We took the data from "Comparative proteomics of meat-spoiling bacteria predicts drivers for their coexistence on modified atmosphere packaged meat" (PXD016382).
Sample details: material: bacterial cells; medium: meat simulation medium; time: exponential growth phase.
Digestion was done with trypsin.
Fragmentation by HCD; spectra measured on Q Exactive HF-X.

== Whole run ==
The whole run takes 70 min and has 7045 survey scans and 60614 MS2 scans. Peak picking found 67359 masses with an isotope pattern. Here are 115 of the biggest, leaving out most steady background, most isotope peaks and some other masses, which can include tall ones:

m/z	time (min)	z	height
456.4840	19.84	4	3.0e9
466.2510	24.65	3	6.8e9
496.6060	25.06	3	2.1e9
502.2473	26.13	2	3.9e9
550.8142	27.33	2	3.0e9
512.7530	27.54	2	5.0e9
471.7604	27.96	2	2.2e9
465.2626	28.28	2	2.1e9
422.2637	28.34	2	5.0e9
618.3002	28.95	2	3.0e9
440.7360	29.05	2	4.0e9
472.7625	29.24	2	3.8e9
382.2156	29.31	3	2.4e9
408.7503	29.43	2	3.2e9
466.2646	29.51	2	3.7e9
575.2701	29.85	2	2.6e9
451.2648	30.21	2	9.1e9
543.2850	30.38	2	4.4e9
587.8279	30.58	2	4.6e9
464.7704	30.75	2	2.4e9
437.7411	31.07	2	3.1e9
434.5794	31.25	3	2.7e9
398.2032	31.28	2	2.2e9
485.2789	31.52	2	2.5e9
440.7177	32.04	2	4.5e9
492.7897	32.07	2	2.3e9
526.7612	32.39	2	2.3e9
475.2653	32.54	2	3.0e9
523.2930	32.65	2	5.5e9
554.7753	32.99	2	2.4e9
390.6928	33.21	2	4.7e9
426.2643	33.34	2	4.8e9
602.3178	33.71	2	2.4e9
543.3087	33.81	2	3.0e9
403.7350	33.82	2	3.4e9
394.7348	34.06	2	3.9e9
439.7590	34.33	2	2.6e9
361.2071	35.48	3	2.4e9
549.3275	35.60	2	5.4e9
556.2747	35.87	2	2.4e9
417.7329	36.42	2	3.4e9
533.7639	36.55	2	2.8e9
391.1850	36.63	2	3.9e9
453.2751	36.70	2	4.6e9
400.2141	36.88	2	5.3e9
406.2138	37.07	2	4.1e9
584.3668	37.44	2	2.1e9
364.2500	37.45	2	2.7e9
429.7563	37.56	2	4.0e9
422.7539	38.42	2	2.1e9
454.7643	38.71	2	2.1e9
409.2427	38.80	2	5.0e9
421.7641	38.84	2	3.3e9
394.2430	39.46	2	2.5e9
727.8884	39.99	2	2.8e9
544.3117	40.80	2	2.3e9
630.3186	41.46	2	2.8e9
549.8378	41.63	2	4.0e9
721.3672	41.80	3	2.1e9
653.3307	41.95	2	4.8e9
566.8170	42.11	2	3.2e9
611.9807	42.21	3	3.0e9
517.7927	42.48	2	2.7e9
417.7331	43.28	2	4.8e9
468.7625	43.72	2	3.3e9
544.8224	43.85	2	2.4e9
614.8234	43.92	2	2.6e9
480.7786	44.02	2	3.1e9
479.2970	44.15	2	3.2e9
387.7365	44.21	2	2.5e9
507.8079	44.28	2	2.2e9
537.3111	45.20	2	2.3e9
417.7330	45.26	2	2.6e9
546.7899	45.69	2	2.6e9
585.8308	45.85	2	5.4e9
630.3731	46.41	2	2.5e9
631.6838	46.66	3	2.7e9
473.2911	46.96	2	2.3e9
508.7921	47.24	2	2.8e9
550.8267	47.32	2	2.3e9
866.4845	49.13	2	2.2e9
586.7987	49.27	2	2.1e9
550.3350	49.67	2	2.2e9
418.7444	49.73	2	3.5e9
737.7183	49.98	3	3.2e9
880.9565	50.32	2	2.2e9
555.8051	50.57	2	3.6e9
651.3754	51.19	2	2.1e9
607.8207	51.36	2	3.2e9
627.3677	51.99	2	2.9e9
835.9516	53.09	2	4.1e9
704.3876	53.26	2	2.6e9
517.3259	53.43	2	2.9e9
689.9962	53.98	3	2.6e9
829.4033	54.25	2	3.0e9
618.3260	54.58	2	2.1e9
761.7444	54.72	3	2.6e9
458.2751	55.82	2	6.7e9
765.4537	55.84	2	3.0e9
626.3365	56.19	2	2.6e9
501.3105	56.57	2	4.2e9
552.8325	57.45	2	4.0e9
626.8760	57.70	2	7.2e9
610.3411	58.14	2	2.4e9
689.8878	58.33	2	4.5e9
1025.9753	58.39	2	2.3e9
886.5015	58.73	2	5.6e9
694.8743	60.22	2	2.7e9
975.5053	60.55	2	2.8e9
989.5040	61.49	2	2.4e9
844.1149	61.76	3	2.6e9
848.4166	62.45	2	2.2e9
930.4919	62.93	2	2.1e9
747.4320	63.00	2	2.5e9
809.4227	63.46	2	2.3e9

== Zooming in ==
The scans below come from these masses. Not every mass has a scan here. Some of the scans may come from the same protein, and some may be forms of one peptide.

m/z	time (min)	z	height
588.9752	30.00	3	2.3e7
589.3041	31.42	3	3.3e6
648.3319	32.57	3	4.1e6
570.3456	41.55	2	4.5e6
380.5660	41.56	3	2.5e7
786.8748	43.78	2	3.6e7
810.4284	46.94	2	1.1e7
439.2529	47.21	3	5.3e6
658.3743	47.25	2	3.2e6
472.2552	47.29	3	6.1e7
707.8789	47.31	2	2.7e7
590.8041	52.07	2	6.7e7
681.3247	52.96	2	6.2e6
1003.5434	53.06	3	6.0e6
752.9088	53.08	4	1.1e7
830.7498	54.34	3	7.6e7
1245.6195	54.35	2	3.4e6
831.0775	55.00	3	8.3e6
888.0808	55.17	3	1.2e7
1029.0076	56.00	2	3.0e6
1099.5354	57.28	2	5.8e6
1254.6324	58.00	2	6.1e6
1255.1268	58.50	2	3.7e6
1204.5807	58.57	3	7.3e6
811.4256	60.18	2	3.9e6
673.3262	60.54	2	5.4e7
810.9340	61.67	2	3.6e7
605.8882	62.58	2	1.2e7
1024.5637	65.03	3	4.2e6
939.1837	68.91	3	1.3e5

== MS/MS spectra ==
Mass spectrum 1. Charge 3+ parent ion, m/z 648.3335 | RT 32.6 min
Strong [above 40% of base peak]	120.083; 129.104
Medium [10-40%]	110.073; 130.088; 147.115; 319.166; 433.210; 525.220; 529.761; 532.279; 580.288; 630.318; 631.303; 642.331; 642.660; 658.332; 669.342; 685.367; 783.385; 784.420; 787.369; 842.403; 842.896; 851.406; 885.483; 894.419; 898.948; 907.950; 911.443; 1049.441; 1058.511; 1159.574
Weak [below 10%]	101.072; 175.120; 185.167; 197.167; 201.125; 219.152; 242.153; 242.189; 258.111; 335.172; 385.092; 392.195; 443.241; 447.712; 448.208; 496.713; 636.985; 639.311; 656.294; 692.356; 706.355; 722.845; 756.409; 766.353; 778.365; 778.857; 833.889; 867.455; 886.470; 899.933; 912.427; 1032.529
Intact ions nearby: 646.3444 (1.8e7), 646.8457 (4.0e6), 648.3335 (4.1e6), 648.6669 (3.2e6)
Labelled peaks:
147.115 → y1
319.166 → y3
433.210 → y4
532.279 → y5
669.342 → y6
335.172 → y6++
783.385 → y7
392.195 → y7++
911.443 → y8
1058.511 → y9
529.761 → y9++
1159.574 → y10
580.288 → y10++
658.332 → y12++
722.845 → y13++
787.369 → y14++
851.406 → y15++
907.950 → y16++
242.189 → b2
685.367 → b6
784.420 → b7
885.483 → b8
443.241 → b8++
706.355 → b12++
898.948 → b16++
129.104 → y1-H2O
130.088 → y1-NH3
766.353 → y7-NH3
894.419 → y8-NH3
447.712 → y8-NH3++
778.365 → y14-H2O++
778.857 → y14-NH3++
842.403 → y15-H2O++
842.896 → y15-NH3++
867.455 → b8-H2O
642.331 → p-H2O+++
642.660 → p-NH3+++
201.125 → internal-VT
242.153 → internal-LQ
258.111 → internal-QE
101.072 → Imm-Q
110.073 → Imm-H
120.083 → Imm-F
Top candidate: KLQEEGVTFQNHVNGDK
Chance of being right: 0.99

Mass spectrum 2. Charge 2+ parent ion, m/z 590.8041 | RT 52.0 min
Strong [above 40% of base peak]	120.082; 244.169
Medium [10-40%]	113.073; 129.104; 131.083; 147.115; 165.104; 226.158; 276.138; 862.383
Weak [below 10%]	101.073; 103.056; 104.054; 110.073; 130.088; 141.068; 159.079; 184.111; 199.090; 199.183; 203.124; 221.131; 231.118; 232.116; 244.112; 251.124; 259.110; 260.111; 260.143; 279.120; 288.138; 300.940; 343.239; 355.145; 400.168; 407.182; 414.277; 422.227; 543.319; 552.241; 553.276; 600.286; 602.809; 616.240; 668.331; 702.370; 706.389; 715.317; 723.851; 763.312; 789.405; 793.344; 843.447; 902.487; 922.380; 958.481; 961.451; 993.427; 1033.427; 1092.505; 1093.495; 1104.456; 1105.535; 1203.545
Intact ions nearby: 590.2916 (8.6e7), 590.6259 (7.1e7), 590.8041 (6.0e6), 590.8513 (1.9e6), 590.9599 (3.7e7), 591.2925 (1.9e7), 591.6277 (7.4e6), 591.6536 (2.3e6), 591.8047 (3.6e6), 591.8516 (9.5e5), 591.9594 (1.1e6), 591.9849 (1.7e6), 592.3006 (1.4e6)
Labelled peaks:
702.370 → y6
789.405 → y7
902.487 → y8
279.120 → b2
251.124 → a2
104.054 → Imm-M
120.082 → Imm-F
Top candidate: MFLSPEVAMR
Chance of being right: 0.90

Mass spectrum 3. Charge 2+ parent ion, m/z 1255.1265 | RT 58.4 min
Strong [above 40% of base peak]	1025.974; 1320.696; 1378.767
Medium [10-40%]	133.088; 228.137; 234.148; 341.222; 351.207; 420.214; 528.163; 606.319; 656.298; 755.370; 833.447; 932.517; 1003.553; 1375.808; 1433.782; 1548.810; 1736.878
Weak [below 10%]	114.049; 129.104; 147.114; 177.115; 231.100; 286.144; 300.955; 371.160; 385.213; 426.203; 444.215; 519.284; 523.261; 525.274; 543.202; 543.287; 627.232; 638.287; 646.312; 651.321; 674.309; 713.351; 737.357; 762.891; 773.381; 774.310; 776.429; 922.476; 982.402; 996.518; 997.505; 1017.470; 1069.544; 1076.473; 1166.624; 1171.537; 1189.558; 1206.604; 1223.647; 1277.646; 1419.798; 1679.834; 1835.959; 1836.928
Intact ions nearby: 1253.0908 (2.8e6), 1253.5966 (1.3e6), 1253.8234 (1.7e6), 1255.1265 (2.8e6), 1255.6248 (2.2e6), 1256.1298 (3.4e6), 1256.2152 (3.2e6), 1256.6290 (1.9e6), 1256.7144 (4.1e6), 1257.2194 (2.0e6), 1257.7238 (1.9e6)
Labelled peaks:
147.114 → y1
234.148 → y2
420.214 → y4
519.284 → y5
606.319 → y6
776.429 → y8
833.447 → y9
932.517 → y10
1003.553 → y11
1166.624 → y12
1223.647 → y13
1320.696 → y14
1433.782 → y15
1548.810 → y16
1679.834 → y17
1736.878 → y18
1835.959 → y19
231.100 → b2
674.309 → b7
773.381 → b8
1076.473 → b11
1189.558 → b12
129.104 → y1-H2O
1206.604 → y13-NH3
371.160 → b4-H2O
656.298 → b7-H2O
755.370 → b8-H2O
1171.537 → b12-H2O
646.312 → a7
228.137 → internal-AVG
286.144 → internal-N(+0.98)GL
385.213 → internal-N(+0.98)GLV
Top candidate: TESAN(+0.98)GLVGMDLPGYAVGGLSVGESK
Chance of being right: 0.95

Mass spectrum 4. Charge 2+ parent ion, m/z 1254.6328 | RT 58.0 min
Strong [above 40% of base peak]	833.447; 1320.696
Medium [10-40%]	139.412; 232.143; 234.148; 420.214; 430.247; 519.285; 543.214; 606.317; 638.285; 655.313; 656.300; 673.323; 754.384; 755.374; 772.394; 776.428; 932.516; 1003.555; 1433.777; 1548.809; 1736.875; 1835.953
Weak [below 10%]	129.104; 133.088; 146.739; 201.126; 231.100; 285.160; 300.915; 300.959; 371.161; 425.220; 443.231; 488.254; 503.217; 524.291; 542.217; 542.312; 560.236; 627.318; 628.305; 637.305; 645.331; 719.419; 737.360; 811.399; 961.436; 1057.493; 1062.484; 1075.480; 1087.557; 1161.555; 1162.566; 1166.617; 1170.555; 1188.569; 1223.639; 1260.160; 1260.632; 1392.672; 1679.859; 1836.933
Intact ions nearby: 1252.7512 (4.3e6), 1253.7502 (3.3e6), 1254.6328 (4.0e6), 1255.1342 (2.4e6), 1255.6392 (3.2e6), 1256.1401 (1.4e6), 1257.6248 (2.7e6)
Relative to scan 3, this peptide measures about 0.99 Da lighter. Recurring here: scan 3's y12, y13, y14, y15, y16, y17, y18 and y19. Moved by the same mass: scan 3's b7 to 673.323, b8 to 772.394, b11 to 1075.480, b12 to 1188.569.
Labelled peaks:
234.148 → y2
420.214 → y4
519.285 → y5
606.317 → y6
776.428 → y8
833.447 → y9
932.516 → y10
1003.555 → y11
1166.617 → y12
1223.639 → y13
1320.696 → y14
1433.777 → y15
1548.809 → y16
1679.859 → y17
1736.875 → y18
1835.953 → y19
231.100 → b2
503.217 → b5
560.236 → b6
673.323 → b7
772.394 → b8
1075.480 → b11
1188.569 → b12
129.104 → y1-H2O
1087.557 → y23-NH3++
371.161 → b4-H2O
543.214 → b6-NH3
655.313 → b7-H2O
656.300 → b7-NH3
754.384 → b8-H2O
755.374 → b8-NH3
811.399 → b9-H2O
1170.555 → b12-H2O
645.331 → a7
201.126 → internal-LS
285.160 → internal-NGL
488.254 → internal-PGYAV
Top candidate: TESANGLVGMDLPGYAVGGLSVGESK
Chance of being right: 0.99

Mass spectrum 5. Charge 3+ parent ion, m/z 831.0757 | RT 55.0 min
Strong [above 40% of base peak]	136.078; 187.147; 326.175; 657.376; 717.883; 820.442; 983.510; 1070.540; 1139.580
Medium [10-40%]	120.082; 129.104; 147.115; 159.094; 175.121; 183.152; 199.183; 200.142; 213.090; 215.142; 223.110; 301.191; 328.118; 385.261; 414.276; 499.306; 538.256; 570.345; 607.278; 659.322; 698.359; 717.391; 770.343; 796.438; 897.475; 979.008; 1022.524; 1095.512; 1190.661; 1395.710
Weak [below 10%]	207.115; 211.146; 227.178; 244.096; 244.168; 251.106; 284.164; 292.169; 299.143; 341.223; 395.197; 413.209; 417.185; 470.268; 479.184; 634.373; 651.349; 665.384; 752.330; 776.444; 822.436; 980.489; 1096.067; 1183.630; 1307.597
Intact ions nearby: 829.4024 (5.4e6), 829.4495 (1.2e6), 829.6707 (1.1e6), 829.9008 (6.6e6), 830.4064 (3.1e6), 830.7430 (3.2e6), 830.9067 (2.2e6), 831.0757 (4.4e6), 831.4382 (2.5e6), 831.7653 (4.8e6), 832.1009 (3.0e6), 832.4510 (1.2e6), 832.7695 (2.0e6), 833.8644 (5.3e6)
Labelled peaks:
175.121 → y1
385.261 → y3
499.306 → y4
570.345 → y5
657.376 → y6
820.442 → y7
983.510 → y8
1070.540 → y9
1183.630 → y10
1395.710 → y12
698.359 → y12++
292.169 → b2
770.343 → b6
980.489 → b8
1095.512 → b9
1307.597 → b11
752.330 → b6-H2O
326.175 → internal-PLD
328.118 → internal-DPD
413.209 → internal-PDLS
479.184 → internal-N(+0.98)DFT
538.256 → internal-PLDPD
120.082 → Imm-F
136.078 → Imm-Y
Top candidate: YKN(+0.98)DFTPLDPDLSYYSANPIR selected as M+1
Chance of being right: 0.90

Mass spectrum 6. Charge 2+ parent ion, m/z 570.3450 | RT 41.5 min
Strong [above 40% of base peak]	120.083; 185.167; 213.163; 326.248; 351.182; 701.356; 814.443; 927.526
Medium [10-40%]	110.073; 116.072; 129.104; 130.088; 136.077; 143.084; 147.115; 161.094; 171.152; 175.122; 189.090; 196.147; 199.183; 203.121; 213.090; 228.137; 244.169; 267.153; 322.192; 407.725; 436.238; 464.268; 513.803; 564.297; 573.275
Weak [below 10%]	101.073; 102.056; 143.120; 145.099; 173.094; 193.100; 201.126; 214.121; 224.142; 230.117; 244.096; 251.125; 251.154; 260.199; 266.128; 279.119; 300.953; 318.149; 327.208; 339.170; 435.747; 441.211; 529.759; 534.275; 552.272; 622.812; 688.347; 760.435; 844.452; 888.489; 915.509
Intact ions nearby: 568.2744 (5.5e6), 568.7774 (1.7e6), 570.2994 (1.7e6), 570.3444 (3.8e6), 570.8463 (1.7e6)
Labelled peaks:
175.122 → y1
322.192 → y2
436.238 → y3
564.297 → y4
701.356 → y5
351.182 → y5++
814.443 → y6
407.725 → y6++
927.526 → y7
464.268 → y7++
513.803 → y8++
213.163 → b2
326.248 → b3
185.167 → a2
251.154 → internal-IH
266.128 → internal-HQ
101.073 → Imm-Q
110.073 → Imm-H
120.083 → Imm-F
Top candidate: LVLIHQNFR
Chance of being right: 0.99

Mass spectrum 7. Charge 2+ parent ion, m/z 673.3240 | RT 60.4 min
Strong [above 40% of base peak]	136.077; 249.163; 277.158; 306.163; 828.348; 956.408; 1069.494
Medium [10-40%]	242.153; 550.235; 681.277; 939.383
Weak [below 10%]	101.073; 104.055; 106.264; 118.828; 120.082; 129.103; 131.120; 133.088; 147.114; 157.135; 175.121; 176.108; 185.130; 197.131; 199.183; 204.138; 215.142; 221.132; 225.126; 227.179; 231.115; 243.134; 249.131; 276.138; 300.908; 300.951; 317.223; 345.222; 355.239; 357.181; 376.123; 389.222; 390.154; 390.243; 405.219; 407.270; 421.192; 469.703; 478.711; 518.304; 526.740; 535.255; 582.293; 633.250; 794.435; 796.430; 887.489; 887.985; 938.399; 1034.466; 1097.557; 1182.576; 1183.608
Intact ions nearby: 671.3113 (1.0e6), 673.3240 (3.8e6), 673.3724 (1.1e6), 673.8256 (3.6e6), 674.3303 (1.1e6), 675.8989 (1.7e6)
Labelled peaks:
175.121 → y1
306.163 → y2
421.192 → y3
550.235 → y4
681.277 → y5
828.348 → y6
956.408 → y7
478.711 → y7++
1069.494 → y8
535.255 → y8++
1182.576 → y9
277.158 → b2
390.243 → b3
518.304 → b4
938.399 → y7-H2O
939.383 → y7-NH3
469.703 → y7-H2O++
526.740 → y8-NH3++
249.163 → a2
199.183 → internal-LL-CO
227.179 → internal-LL
242.153 → internal-LQ
276.138 → internal-QF
355.239 → internal-LLQ
376.123 → internal-MED
389.222 → internal-LQF
101.073 → Imm-Q
104.055 → Imm-M
120.082 → Imm-F
136.077 → Imm-Y
Top candidate: YLLQFMEDMR
Chance of being right: 0.99

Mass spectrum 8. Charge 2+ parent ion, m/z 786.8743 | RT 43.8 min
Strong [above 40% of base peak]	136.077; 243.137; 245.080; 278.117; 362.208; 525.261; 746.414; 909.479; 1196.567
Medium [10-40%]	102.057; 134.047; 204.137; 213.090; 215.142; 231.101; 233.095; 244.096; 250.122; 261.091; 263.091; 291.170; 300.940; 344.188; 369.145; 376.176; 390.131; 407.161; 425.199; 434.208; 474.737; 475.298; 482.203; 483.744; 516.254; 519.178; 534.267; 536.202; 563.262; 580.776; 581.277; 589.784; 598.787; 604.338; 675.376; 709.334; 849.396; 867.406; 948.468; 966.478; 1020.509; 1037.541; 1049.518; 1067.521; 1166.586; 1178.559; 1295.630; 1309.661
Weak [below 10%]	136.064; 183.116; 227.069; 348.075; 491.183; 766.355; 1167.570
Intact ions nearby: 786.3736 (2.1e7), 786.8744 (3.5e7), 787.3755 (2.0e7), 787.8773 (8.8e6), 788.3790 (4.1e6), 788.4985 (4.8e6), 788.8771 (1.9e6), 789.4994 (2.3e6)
Labelled peaks:
204.137 → y2
291.170 → y3
362.208 → y4
475.298 → y5
604.338 → y6
675.376 → y7
746.414 → y8
909.479 → y9
1037.541 → y10
1166.586 → y11
1295.630 → y12
278.117 → b2
407.161 → b3
536.202 → b4
1020.509 → y10-NH3
261.091 → b2-NH3
390.131 → b3-NH3
519.178 → b4-NH3
250.122 → a2
434.208 → internal-QYAA
102.057 → Imm-E
136.077 → Imm-Y
Top candidate: YNEEQYAAEIASGK
Chance of being right: 0.99
Another precursor seems to contribute: EGGHTVGAGTVTEIED [z=2] - y1 134.047, b3 244.096, y2 263.091, y3 376.176, b5 482.203, b6 581.277, b8 709.334, b9 766.355, b10 867.406, b11 966.478, b12 1067.521, b13 1196.567, b14 1309.661

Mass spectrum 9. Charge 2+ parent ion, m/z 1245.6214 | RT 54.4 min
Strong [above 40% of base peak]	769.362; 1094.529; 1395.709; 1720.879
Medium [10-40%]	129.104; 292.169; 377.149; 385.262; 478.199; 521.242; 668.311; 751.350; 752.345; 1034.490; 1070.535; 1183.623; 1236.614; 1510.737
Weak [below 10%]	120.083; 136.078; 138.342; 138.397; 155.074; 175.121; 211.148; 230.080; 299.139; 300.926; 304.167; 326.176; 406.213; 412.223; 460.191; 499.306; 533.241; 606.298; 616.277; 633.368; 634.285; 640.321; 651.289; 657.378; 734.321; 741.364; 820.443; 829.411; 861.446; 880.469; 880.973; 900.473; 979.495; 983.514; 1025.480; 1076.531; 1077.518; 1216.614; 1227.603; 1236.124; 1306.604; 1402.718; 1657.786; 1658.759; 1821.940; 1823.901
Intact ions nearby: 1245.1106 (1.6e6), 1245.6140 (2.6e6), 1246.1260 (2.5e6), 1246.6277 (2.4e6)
Labelled peaks:
175.121 → y1
385.262 → y3
499.306 → y4
657.378 → y6
820.443 → y7
983.514 → y8
1070.535 → y9
1183.623 → y10
1395.709 → y12
1510.737 → y13
1720.879 → y15
1821.940 → y16
292.169 → b2
406.213 → b3
521.242 → b4
668.311 → b5
769.362 → b6
979.495 → b8
1094.529 → b9
1306.604 → b11
651.289 → b5-NH3
751.350 → b6-H2O
640.321 → a5
741.364 → a6
1236.124 → p-H2O++
1236.614 → p-NH3++
211.148 → internal-PL
230.080 → internal-ND
326.176 → internal-PLD
377.149 → internal-NDF
478.199 → internal-NDFT
120.083 → Imm-F
136.078 → Imm-Y
Top candidate: YKNDFTPLDPDLSYYSANPIR selected as M+1
Chance of being right: 0.99

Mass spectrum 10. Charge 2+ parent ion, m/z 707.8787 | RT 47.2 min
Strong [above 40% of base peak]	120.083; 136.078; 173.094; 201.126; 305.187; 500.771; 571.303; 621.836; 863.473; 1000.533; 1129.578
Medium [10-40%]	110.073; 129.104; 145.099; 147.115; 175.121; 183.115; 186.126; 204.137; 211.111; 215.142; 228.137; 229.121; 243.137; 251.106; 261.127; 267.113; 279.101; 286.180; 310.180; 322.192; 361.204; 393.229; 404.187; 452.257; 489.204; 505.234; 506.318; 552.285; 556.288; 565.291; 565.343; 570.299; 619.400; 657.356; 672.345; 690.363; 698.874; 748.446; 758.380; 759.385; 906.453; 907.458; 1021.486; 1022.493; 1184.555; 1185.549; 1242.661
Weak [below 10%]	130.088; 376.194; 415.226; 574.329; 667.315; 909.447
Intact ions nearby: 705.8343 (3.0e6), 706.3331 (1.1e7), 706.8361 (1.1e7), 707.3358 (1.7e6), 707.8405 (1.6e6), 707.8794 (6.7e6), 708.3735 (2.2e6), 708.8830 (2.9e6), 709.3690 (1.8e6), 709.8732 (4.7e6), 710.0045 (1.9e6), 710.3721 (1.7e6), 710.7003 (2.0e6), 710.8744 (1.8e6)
Labelled peaks:
175.121 → y1
322.192 → y2
393.229 → y3
506.318 → y4
619.400 → y5
748.446 → y6
863.473 → y7
1000.533 → y8
500.771 → y8++
1129.578 → y9
565.291 → y9++
1242.661 → y10
621.836 → y10++
657.356 → y11++
173.094 → b2
286.180 → b3
415.226 → b4
552.285 → b5
667.315 → b6
909.447 → b8
556.288 → y9-H2O++
145.099 → a2
698.874 → p-H2O++
215.142 → internal-IE-CO
243.137 → internal-IE
267.113 → internal-EH
110.073 → Imm-H
120.083 → Imm-F
Top candidate: TAIEHDELLAFR
Chance of being right: 0.99

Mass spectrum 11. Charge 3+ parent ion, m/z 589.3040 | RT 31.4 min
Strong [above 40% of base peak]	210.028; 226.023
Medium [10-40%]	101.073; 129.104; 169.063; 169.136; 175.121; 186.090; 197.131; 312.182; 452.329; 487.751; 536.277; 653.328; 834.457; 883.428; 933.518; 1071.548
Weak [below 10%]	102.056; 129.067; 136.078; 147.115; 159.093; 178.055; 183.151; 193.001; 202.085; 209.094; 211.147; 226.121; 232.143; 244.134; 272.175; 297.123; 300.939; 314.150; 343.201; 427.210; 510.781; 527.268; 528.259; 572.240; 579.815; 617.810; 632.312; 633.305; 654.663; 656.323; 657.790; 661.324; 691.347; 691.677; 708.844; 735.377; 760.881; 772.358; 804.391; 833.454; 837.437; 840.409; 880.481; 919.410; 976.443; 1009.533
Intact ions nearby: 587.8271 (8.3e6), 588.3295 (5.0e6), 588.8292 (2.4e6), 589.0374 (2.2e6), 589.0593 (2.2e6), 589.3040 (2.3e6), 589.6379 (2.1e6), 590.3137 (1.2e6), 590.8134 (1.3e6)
Labelled peaks:
175.121 → y1
312.182 → y2
427.210 → y3
528.259 → y4
656.323 → y5
657.790 → y11++
452.329 → b4
880.481 → b8
1009.533 → b9
101.073 → Imm-Q
102.056 → Imm-E
Top candidate: KPILPTDDETQTN(+0.98)HR
Chance of being right: 0.90

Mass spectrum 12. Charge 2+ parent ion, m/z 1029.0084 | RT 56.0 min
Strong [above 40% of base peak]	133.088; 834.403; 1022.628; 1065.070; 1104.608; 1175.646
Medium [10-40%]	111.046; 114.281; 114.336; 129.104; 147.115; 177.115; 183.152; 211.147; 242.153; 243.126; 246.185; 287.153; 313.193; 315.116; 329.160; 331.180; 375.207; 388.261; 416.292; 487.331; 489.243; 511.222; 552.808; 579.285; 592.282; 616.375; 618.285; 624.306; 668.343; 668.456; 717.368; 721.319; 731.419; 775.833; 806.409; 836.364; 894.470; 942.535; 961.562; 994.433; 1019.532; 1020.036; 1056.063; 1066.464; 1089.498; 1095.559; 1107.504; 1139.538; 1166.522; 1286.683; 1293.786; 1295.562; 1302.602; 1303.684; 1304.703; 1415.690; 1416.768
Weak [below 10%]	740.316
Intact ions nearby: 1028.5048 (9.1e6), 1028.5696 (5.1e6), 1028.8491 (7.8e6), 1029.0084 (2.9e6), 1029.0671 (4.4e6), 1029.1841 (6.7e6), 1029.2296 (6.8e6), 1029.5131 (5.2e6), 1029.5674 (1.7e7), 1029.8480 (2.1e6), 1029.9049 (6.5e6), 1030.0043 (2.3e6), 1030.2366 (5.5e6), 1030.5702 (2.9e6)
Labelled peaks:
147.115 → y1
1139.538 → y10
1302.602 → y11
1415.690 → y12
242.153 → b2
129.104 → y1-H2O
511.222 → b5-H2O
624.306 → b6-H2O
Top candidate: QLDN(+0.98)GILYSFDQDDTAIK
Chance of being right: 0.55
Other contenders: QLDNGILYSFDQDDTAIK selected as M+1 - 0.25
The 1 Da shift has two readings: isotope or deamidation.

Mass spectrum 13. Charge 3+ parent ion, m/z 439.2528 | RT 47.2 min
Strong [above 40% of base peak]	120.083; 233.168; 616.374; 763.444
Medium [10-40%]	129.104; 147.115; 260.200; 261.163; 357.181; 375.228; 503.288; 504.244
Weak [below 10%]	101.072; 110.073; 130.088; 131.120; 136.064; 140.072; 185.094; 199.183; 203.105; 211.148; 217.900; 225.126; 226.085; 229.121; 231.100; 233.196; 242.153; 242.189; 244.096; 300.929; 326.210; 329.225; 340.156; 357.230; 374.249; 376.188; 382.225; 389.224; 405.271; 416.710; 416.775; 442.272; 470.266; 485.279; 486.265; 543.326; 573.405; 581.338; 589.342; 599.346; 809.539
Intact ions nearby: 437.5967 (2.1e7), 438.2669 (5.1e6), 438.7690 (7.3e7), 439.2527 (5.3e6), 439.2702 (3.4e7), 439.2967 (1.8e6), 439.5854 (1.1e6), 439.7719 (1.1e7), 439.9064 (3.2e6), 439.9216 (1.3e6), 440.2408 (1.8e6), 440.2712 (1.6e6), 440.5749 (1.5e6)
Labelled peaks:
147.115 → y1
260.200 → y2
573.405 → y5
809.539 → y7
405.271 → y7++
543.326 → y9++
231.100 → b2
129.104 → y1-H2O
130.088 → y1-NH3
242.189 → y2-H2O
203.105 → a2
110.073 → Imm-H
120.083 → Imm-F
Top candidate: TEFEHVTVLLK
Chance of being right: 0.98

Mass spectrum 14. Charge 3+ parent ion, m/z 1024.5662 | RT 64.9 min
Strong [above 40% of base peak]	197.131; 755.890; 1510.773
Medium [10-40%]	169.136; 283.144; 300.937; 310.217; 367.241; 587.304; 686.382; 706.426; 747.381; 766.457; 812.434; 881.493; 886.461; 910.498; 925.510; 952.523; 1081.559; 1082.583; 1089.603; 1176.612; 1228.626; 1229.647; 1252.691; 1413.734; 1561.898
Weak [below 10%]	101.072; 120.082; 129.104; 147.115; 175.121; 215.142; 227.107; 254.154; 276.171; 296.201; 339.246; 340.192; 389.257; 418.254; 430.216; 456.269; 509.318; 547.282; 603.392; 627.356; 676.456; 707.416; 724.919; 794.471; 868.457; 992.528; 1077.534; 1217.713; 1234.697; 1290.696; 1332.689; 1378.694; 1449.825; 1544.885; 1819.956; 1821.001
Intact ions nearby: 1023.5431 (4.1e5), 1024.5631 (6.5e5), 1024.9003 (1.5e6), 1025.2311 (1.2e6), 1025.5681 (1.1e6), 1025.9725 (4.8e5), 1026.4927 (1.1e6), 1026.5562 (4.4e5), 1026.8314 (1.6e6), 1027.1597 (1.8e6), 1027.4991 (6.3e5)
Labelled peaks:
175.121 → y1
276.171 → y2
389.257 → y3
603.392 → y5
766.457 → y6
881.493 → y7
952.523 → y8
1081.559 → y9
1228.626 → y10
1413.734 → y12
1510.773 → y13
755.890 → y13++
812.434 → y14++
1819.956 → y16
910.498 → y16++
547.282 → b5
886.461 → b8
1082.583 → b10
1252.691 → b12
724.919 → b14++
1561.898 → b15
747.381 → y13-NH3++
868.457 → b8-H2O
1234.697 → b12-H2O
1544.885 → b15-NH3
169.136 → internal-PV-CO
197.131 → internal-PV
215.142 → internal-TL
227.107 → internal-PE
254.154 → internal-PVG
283.144 → internal-PGQ
310.217 → internal-LPV
340.192 → internal-PEL
367.241 → internal-LPVG
430.216 → internal-PGQF
101.072 → Imm-Q
120.082 → Imm-F
Top candidate: EKTSTPELPVGLPVLPGQFEADYTLLTR
Chance of being right: 0.99

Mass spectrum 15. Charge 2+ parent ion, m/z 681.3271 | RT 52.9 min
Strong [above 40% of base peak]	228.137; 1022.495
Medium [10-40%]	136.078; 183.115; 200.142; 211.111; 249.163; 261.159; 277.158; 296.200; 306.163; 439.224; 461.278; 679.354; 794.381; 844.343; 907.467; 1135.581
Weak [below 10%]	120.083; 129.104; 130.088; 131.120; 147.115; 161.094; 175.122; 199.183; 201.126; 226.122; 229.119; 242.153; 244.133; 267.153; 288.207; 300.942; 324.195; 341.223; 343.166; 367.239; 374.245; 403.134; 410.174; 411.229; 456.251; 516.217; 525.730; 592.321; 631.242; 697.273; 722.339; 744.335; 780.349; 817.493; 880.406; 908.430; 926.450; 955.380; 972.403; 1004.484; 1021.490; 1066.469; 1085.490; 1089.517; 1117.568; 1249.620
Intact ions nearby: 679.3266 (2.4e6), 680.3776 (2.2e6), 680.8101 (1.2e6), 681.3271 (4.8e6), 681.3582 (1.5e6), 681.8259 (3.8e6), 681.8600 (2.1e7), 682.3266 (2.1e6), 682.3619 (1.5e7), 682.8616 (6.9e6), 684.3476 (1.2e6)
Against scan 7, this peptide measures about 16.01 Da heavier. Shared peaks include that scan's b2, y1 and y2. Moved by the same mass: that scan's y5 to 697.273, y6 to 844.343, y7 to 972.403, y8 to 1085.490.
Labelled peaks:
175.122 → y1
306.163 → y2
697.273 → y5
844.343 → y6
972.403 → y7
1085.490 → y8
277.158 → b2
780.349 → y6-CH4SO
955.380 → y7-NH3
1021.490 → y8-CH4SO
249.163 → a2
120.083 → Imm-F
136.078 → Imm-Y
Top candidate: YLLQFM(+15.99)EDMR
Chance of being right: 0.98
Another precursor seems to contribute: LNLDLDSMSINK [z=2] - y1 147.115, b2 228.137, y2 261.159, b3 341.223, y3 374.245, b4 456.251, y4 461.278, y5 592.321, y6 679.354, y7 794.381, y8 907.467, y9 1022.495, y10 1135.581, y11 1249.620

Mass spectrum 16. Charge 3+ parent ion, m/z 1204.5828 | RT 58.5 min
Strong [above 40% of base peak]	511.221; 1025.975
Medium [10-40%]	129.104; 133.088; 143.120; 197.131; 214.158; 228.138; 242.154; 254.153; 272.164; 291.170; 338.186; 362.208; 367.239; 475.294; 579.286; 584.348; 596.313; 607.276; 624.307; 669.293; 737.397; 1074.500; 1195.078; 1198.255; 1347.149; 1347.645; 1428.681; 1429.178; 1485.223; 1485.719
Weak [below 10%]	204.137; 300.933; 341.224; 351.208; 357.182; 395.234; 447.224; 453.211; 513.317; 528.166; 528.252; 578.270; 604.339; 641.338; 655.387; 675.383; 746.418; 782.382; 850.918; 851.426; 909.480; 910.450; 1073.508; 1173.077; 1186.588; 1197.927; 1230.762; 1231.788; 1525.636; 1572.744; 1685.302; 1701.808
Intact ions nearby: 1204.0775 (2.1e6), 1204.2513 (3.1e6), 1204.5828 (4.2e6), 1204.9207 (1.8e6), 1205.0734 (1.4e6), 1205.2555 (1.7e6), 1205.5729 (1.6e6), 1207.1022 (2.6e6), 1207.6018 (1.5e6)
Labelled peaks:
204.137 → y2
291.170 → y3
362.208 → y4
475.294 → y5
604.339 → y6
675.383 → y7
746.418 → y8
909.480 → y9
1572.744 → y14
850.918 → y15++
242.154 → b2
357.182 → b3
528.252 → b5
641.338 → b6
129.104 → y1-H2O
453.211 → b4-H2O
511.221 → b5-NH3
624.307 → b6-NH3
737.397 → b7-NH3
214.158 → a2
254.153 → internal-IAS-H2O
272.164 → internal-IAS
851.426 → y15++ 13C
Top candidate: QLDNGILYSFDQDDTAIKYNEEQYAAEIASGK selected as M+2
Chance of being right: 0.60
Other contenders: QLDNGILYSFDQ(+0.98)DDTAIKYNEEQYAAEIASGK selected as M+1 - 0.15; QLDNGILYSFDQDDTAIKYN(+0.98)EEQYAAEIASGK selected as M+1 - 0.05
The 1 Da shift has two readings: isotope or deamidation.

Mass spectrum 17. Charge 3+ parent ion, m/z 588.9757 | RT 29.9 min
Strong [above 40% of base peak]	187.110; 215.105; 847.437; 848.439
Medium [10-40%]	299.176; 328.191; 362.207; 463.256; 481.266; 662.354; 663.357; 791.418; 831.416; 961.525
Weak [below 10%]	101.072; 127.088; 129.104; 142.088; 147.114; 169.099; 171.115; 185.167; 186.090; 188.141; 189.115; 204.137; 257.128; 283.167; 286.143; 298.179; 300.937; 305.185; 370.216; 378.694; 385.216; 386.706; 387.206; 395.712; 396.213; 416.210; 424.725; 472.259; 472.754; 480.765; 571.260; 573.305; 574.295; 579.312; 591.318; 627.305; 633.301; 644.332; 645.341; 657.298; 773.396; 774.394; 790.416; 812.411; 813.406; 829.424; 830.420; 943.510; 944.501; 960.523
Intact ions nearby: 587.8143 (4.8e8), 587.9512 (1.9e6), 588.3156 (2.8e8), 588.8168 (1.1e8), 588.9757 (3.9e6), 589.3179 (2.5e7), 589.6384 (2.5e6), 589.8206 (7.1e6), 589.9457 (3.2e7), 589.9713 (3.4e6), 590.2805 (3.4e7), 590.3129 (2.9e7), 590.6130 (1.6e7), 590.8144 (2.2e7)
Labelled peaks: none made
Top candidate: no reliable match

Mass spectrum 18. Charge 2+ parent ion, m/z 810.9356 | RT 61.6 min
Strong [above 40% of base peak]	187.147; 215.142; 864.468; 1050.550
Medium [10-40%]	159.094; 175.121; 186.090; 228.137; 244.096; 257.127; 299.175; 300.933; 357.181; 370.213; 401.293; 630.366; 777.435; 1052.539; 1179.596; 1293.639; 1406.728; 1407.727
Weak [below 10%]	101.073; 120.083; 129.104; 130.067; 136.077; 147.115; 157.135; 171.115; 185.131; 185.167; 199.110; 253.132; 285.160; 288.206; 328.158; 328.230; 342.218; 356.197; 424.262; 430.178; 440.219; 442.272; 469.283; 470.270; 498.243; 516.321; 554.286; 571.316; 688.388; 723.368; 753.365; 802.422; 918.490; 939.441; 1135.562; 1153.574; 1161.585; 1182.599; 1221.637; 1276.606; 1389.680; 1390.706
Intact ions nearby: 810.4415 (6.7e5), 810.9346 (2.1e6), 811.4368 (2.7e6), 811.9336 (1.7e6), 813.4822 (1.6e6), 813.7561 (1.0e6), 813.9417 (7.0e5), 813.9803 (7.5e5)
Labelled peaks:
175.121 → y1
288.206 → y2
401.293 → y3
516.321 → y4
630.366 → y5
777.435 → y6
864.468 → y7
1050.550 → y8
1179.596 → y9
1293.639 → y10
1406.728 → y11
215.142 → b2
328.230 → b3
442.272 → b4
571.316 → b5
1161.585 → y9-H2O
1276.606 → y10-NH3
424.262 → b4-H2O
554.286 → b5-NH3
187.147 → a2
802.422 → p-NH3++
228.137 → internal-IN
244.096 → internal-NE
357.181 → internal-INE
430.178 → internal-NEW
470.270 → internal-IINE
120.083 → Imm-F
159.094 → Imm-W
1407.727 → y11 13C
Top candidate: TIINEWSFNDILR
Chance of being right: 0.99

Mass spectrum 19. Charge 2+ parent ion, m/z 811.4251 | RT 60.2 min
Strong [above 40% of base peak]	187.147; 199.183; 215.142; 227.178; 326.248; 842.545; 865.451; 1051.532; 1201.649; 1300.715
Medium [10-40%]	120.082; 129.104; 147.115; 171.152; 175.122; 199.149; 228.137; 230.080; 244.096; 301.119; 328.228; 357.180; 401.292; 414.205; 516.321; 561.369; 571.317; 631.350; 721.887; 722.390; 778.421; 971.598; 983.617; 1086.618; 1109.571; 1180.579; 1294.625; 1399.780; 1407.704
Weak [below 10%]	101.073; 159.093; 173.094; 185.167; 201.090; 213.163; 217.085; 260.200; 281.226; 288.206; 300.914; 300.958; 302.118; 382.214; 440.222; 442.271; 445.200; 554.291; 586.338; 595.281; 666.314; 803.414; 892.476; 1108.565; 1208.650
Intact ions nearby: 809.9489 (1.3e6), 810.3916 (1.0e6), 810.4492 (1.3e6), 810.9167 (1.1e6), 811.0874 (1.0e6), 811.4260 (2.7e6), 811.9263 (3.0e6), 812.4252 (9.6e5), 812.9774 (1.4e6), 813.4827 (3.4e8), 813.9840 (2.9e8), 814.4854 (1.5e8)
Compared with scan 18, the neutral mass is about 0.98 Da heavier. Shared peaks include scan 18's b2, b3, b4, b5, y1, y2, y3 and y4. Moved by the same mass: that scan's y5 to 631.350, y6 to 778.421, y7 to 865.451, y8 to 1051.532, y9 to 1180.579.
Labelled peaks:
175.122 → y1
288.206 → y2
401.292 → y3
516.321 → y4
631.350 → y5
778.421 → y6
865.451 → y7
1051.532 → y8
1180.579 → y9
1294.625 → y10
1407.704 → y11
215.142 → b2
328.228 → b3
442.271 → b4
571.317 → b5
554.291 → b5-NH3
187.147 → a2
199.183 → internal-II-CO
227.178 → internal-II
228.137 → internal-IN
244.096 → internal-NE
357.180 → internal-INE
120.082 → Imm-F
159.093 → Imm-W
Top candidate: TIINEWSFN(+0.98)DILR
Chance of being right: 0.99

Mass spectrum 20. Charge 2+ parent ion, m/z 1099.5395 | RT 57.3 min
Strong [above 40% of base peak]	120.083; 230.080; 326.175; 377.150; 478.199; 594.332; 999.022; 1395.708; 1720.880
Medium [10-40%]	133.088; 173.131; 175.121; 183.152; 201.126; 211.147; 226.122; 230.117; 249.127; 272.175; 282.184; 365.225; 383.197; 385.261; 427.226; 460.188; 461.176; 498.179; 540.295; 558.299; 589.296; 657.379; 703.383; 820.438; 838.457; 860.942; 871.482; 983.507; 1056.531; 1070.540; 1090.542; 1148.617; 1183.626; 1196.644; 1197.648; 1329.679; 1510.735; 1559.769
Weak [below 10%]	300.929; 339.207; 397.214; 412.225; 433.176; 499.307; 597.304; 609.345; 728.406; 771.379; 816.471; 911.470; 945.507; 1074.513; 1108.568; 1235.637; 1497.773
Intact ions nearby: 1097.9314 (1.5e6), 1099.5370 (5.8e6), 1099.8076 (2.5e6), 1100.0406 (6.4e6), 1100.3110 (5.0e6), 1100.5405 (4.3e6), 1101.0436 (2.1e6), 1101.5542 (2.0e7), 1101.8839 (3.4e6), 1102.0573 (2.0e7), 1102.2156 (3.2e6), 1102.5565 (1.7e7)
Labelled peaks:
175.121 → y1
385.261 → y3
499.307 → y4
657.379 → y6
820.438 → y7
983.507 → y8
1070.540 → y9
1183.626 → y10
1395.708 → y12
1510.735 → y13
1720.880 → y15
860.942 → y15++
911.470 → y16++
230.080 → b2
377.150 → b3
478.199 → b4
460.188 → b4-H2O
461.176 → b4-NH3
1090.542 → p-H2O++
173.131 → internal-LS-CO
183.152 → internal-PL-CO
201.126 → internal-LS
211.147 → internal-PL
249.127 → internal-FT
326.175 → internal-PLD
427.226 → internal-TPLD
120.083 → Imm-F
Top candidate: NDFTPLDPDLSYYSANPIR
Chance of being right: 0.99

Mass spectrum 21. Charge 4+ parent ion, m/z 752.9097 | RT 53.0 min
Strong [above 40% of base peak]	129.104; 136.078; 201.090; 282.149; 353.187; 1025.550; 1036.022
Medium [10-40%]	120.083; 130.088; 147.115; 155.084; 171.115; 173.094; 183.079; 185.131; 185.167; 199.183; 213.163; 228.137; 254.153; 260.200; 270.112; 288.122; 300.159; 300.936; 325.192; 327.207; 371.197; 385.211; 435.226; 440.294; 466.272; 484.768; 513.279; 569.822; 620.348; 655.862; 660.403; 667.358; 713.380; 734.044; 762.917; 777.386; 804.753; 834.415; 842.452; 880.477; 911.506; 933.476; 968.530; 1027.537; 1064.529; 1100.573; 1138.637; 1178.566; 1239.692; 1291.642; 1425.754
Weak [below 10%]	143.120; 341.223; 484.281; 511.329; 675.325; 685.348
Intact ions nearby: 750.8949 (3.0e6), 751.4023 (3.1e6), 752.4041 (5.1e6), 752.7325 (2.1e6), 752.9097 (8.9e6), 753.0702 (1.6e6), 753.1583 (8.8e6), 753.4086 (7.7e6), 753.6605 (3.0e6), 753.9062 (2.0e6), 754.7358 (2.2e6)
Labelled peaks:
147.115 → y1
260.200 → y2
660.403 → y6
911.506 → y9
968.530 → y10
484.768 → y10++
1025.550 → y11
513.279 → y11++
1138.637 → y12
569.822 → y12++
1239.692 → y13
620.348 → y13++
655.862 → y14++
1425.754 → y15
713.380 → y15++
762.917 → y16++
1036.022 → y21++
804.753 → y24+++
842.452 → y25+++
201.090 → b2
300.159 → b3
371.197 → b4
484.281 → b5
129.104 → y1-H2O
130.088 → y1-NH3
183.079 → b2-H2O
282.149 → b3-H2O
353.187 → b4-H2O
466.272 → b5-H2O
173.094 → a2
143.120 → internal-AV-CO
171.115 → internal-AV
185.131 → internal-AL
228.137 → internal-LN
270.112 → internal-PDG
288.122 → internal-DAT
327.207 → internal-LNV
341.223 → internal-LLN
136.078 → Imm-Y
Top candidate: EAVALLNVKPDGNYVDATLGGGGHTGEILK
Chance of being right: 0.99
Another precursor seems to contribute: IVLNMGVGDAVSNSK [z=2] - b2 213.163, y4 435.226, b4 440.294, y8 777.386, y10 933.476, y12 1178.566, y13 1291.642

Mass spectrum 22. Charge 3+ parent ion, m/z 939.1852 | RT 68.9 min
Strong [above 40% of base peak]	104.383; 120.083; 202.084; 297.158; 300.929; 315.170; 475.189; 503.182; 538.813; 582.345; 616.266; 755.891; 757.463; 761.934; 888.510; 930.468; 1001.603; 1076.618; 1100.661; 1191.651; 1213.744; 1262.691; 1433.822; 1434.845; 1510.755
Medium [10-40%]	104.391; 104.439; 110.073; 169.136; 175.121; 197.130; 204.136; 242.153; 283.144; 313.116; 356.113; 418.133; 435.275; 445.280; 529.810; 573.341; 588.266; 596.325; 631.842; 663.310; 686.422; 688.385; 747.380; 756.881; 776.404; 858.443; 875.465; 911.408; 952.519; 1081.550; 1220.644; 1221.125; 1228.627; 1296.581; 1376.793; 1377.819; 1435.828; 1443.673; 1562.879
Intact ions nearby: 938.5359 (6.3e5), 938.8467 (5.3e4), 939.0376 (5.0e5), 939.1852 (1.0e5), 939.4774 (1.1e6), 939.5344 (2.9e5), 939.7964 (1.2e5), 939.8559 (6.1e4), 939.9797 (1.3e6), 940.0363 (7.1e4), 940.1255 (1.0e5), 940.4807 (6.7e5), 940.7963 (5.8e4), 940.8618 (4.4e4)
Labelled peaks:
175.121 → y1
952.519 → y8
1081.550 → y9
1228.627 → y10
1510.755 → y13
755.891 → y13++
1191.651 → b12
747.380 → y13-NH3++
120.083 → Imm-F
Top candidate: TSTPELPVGLPVLPGQFEADYTLLTR selected as M+1
Chance of being right: 0.60

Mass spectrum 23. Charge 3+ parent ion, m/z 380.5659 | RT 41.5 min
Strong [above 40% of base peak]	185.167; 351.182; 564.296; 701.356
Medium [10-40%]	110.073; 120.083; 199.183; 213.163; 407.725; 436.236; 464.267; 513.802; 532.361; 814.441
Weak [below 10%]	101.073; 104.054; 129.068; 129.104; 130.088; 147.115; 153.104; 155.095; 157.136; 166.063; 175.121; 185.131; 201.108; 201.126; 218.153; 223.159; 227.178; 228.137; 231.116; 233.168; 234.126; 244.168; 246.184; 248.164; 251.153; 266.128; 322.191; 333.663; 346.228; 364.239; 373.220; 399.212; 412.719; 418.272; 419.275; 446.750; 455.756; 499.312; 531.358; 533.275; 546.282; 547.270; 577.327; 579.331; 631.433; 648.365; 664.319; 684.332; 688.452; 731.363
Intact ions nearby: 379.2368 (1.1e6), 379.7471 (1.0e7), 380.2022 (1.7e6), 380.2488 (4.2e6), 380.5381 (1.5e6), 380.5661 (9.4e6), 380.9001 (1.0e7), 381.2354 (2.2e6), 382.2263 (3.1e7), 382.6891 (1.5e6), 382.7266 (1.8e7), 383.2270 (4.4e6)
The same neutral mass as scan 6, in a different charge state and at about the same time. Recurring here: scan 6's y3, y4, y5, y5++, y6, y6++, y7++ and y8++.
Labelled peaks:
175.121 → y1
322.191 → y2
436.236 → y3
564.296 → y4
701.356 → y5
351.182 → y5++
814.441 → y6
407.725 → y6++
464.267 → y7++
513.802 → y8++
213.163 → b2
546.282 → y4-H2O
547.270 → y4-NH3
684.332 → y5-NH3
399.212 → y6-NH3++
455.756 → y7-NH3++
185.167 → a2
199.183 → internal-LI-CO
223.159 → internal-IH-CO
227.178 → internal-LI
251.153 → internal-IH
266.128 → internal-HQ
364.239 → internal-LIH
101.073 → Imm-Q
110.073 → Imm-H
120.083 → Imm-F
Top candidate: LVLIHQNFR
Chance of being right: 0.99

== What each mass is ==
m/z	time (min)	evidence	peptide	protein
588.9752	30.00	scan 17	unknown	-
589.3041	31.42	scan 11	KPILPTDDETQTN(+0.98)HR	rsmH (or a close relative)
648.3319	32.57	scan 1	KLQEEGVTFQNHVNGDK	tgt
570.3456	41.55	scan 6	LVLIHQNFR	rsmH
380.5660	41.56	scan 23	LVLIHQNFR	rsmH
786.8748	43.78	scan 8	YNEEQYAAEIASGK	rsmH
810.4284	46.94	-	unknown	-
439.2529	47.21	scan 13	TEFEHVTVLLK	rsmH
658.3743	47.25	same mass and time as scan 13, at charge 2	TEFEHVTVLLK	rsmH
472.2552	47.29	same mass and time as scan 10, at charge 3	TAIEHDELLAFR	tgt
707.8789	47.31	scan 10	TAIEHDELLAFR	tgt
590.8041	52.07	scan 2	MFLSPEVAMR	tgt
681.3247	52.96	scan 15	YLLQFM(+15.99)EDMR	tgt
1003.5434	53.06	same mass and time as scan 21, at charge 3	EAVALLNVKPDGNYVDATLGGGGHTGEILK	rsmH
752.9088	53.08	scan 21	EAVALLNVKPDGNYVDATLGGGGHTGEILK	rsmH
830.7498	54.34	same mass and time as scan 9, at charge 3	YKNDFTPLDPDLSYYSANPIR selected as M+1	tgt
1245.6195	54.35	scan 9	YKNDFTPLDPDLSYYSANPIR selected as M+1	tgt
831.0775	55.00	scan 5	YKN(+0.98)DFTPLDPDLSYYSANPIR selected as M+1	tgt
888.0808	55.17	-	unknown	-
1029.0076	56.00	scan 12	QLDN(+0.98)GILYSFDQDDTAIK (uncertain)	rsmH, if the peptide is right
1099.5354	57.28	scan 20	NDFTPLDPDLSYYSANPIR	tgt
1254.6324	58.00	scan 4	TESANGLVGMDLPGYAVGGLSVGESK	tgt
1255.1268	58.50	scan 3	TESAN(+0.98)GLVGMDLPGYAVGGLSVGESK	tgt
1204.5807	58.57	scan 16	QLDNGILYSFDQDDTAIKYNEEQYAAEIASGK selected as M+2 (uncertain)	rsmH
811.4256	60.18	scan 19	TIINEWSFN(+0.98)DILR	rsmH
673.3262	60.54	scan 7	YLLQFMEDMR	tgt
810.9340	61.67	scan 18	TIINEWSFNDILR	rsmH
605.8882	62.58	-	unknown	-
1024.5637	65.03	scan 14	EKTSTPELPVGLPVLPGQFEADYTLLTR	rsmH
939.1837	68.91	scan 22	TSTPELPVGLPVLPGQFEADYTLLTR selected as M+1 (uncertain)	rsmH, if the peptide is right

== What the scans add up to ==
- Scans 1, 2, 3, 4, 5, 7, 9, 10, 15 and 20: 7 peptides of Queuine tRNA-ribosyltransferase (tgt, A0A9Q3SZ63). These scans cover residues 112-138, 204-229, 299-319 and 367-388 of its 405 residues.
- Scans 6, 8, 11, 13, 14, 16, 18, 19, 21 and 23: 8 peptides of Ribosomal RNA small subunit methyltransferase H (rsmH, A0ABM9UZ91). These scans cover residues 2-83, 140-152 and 259-301 of its 313 residues. 1 of the peptides could also come from a close relative. Scans 12 and 22 may belong here too.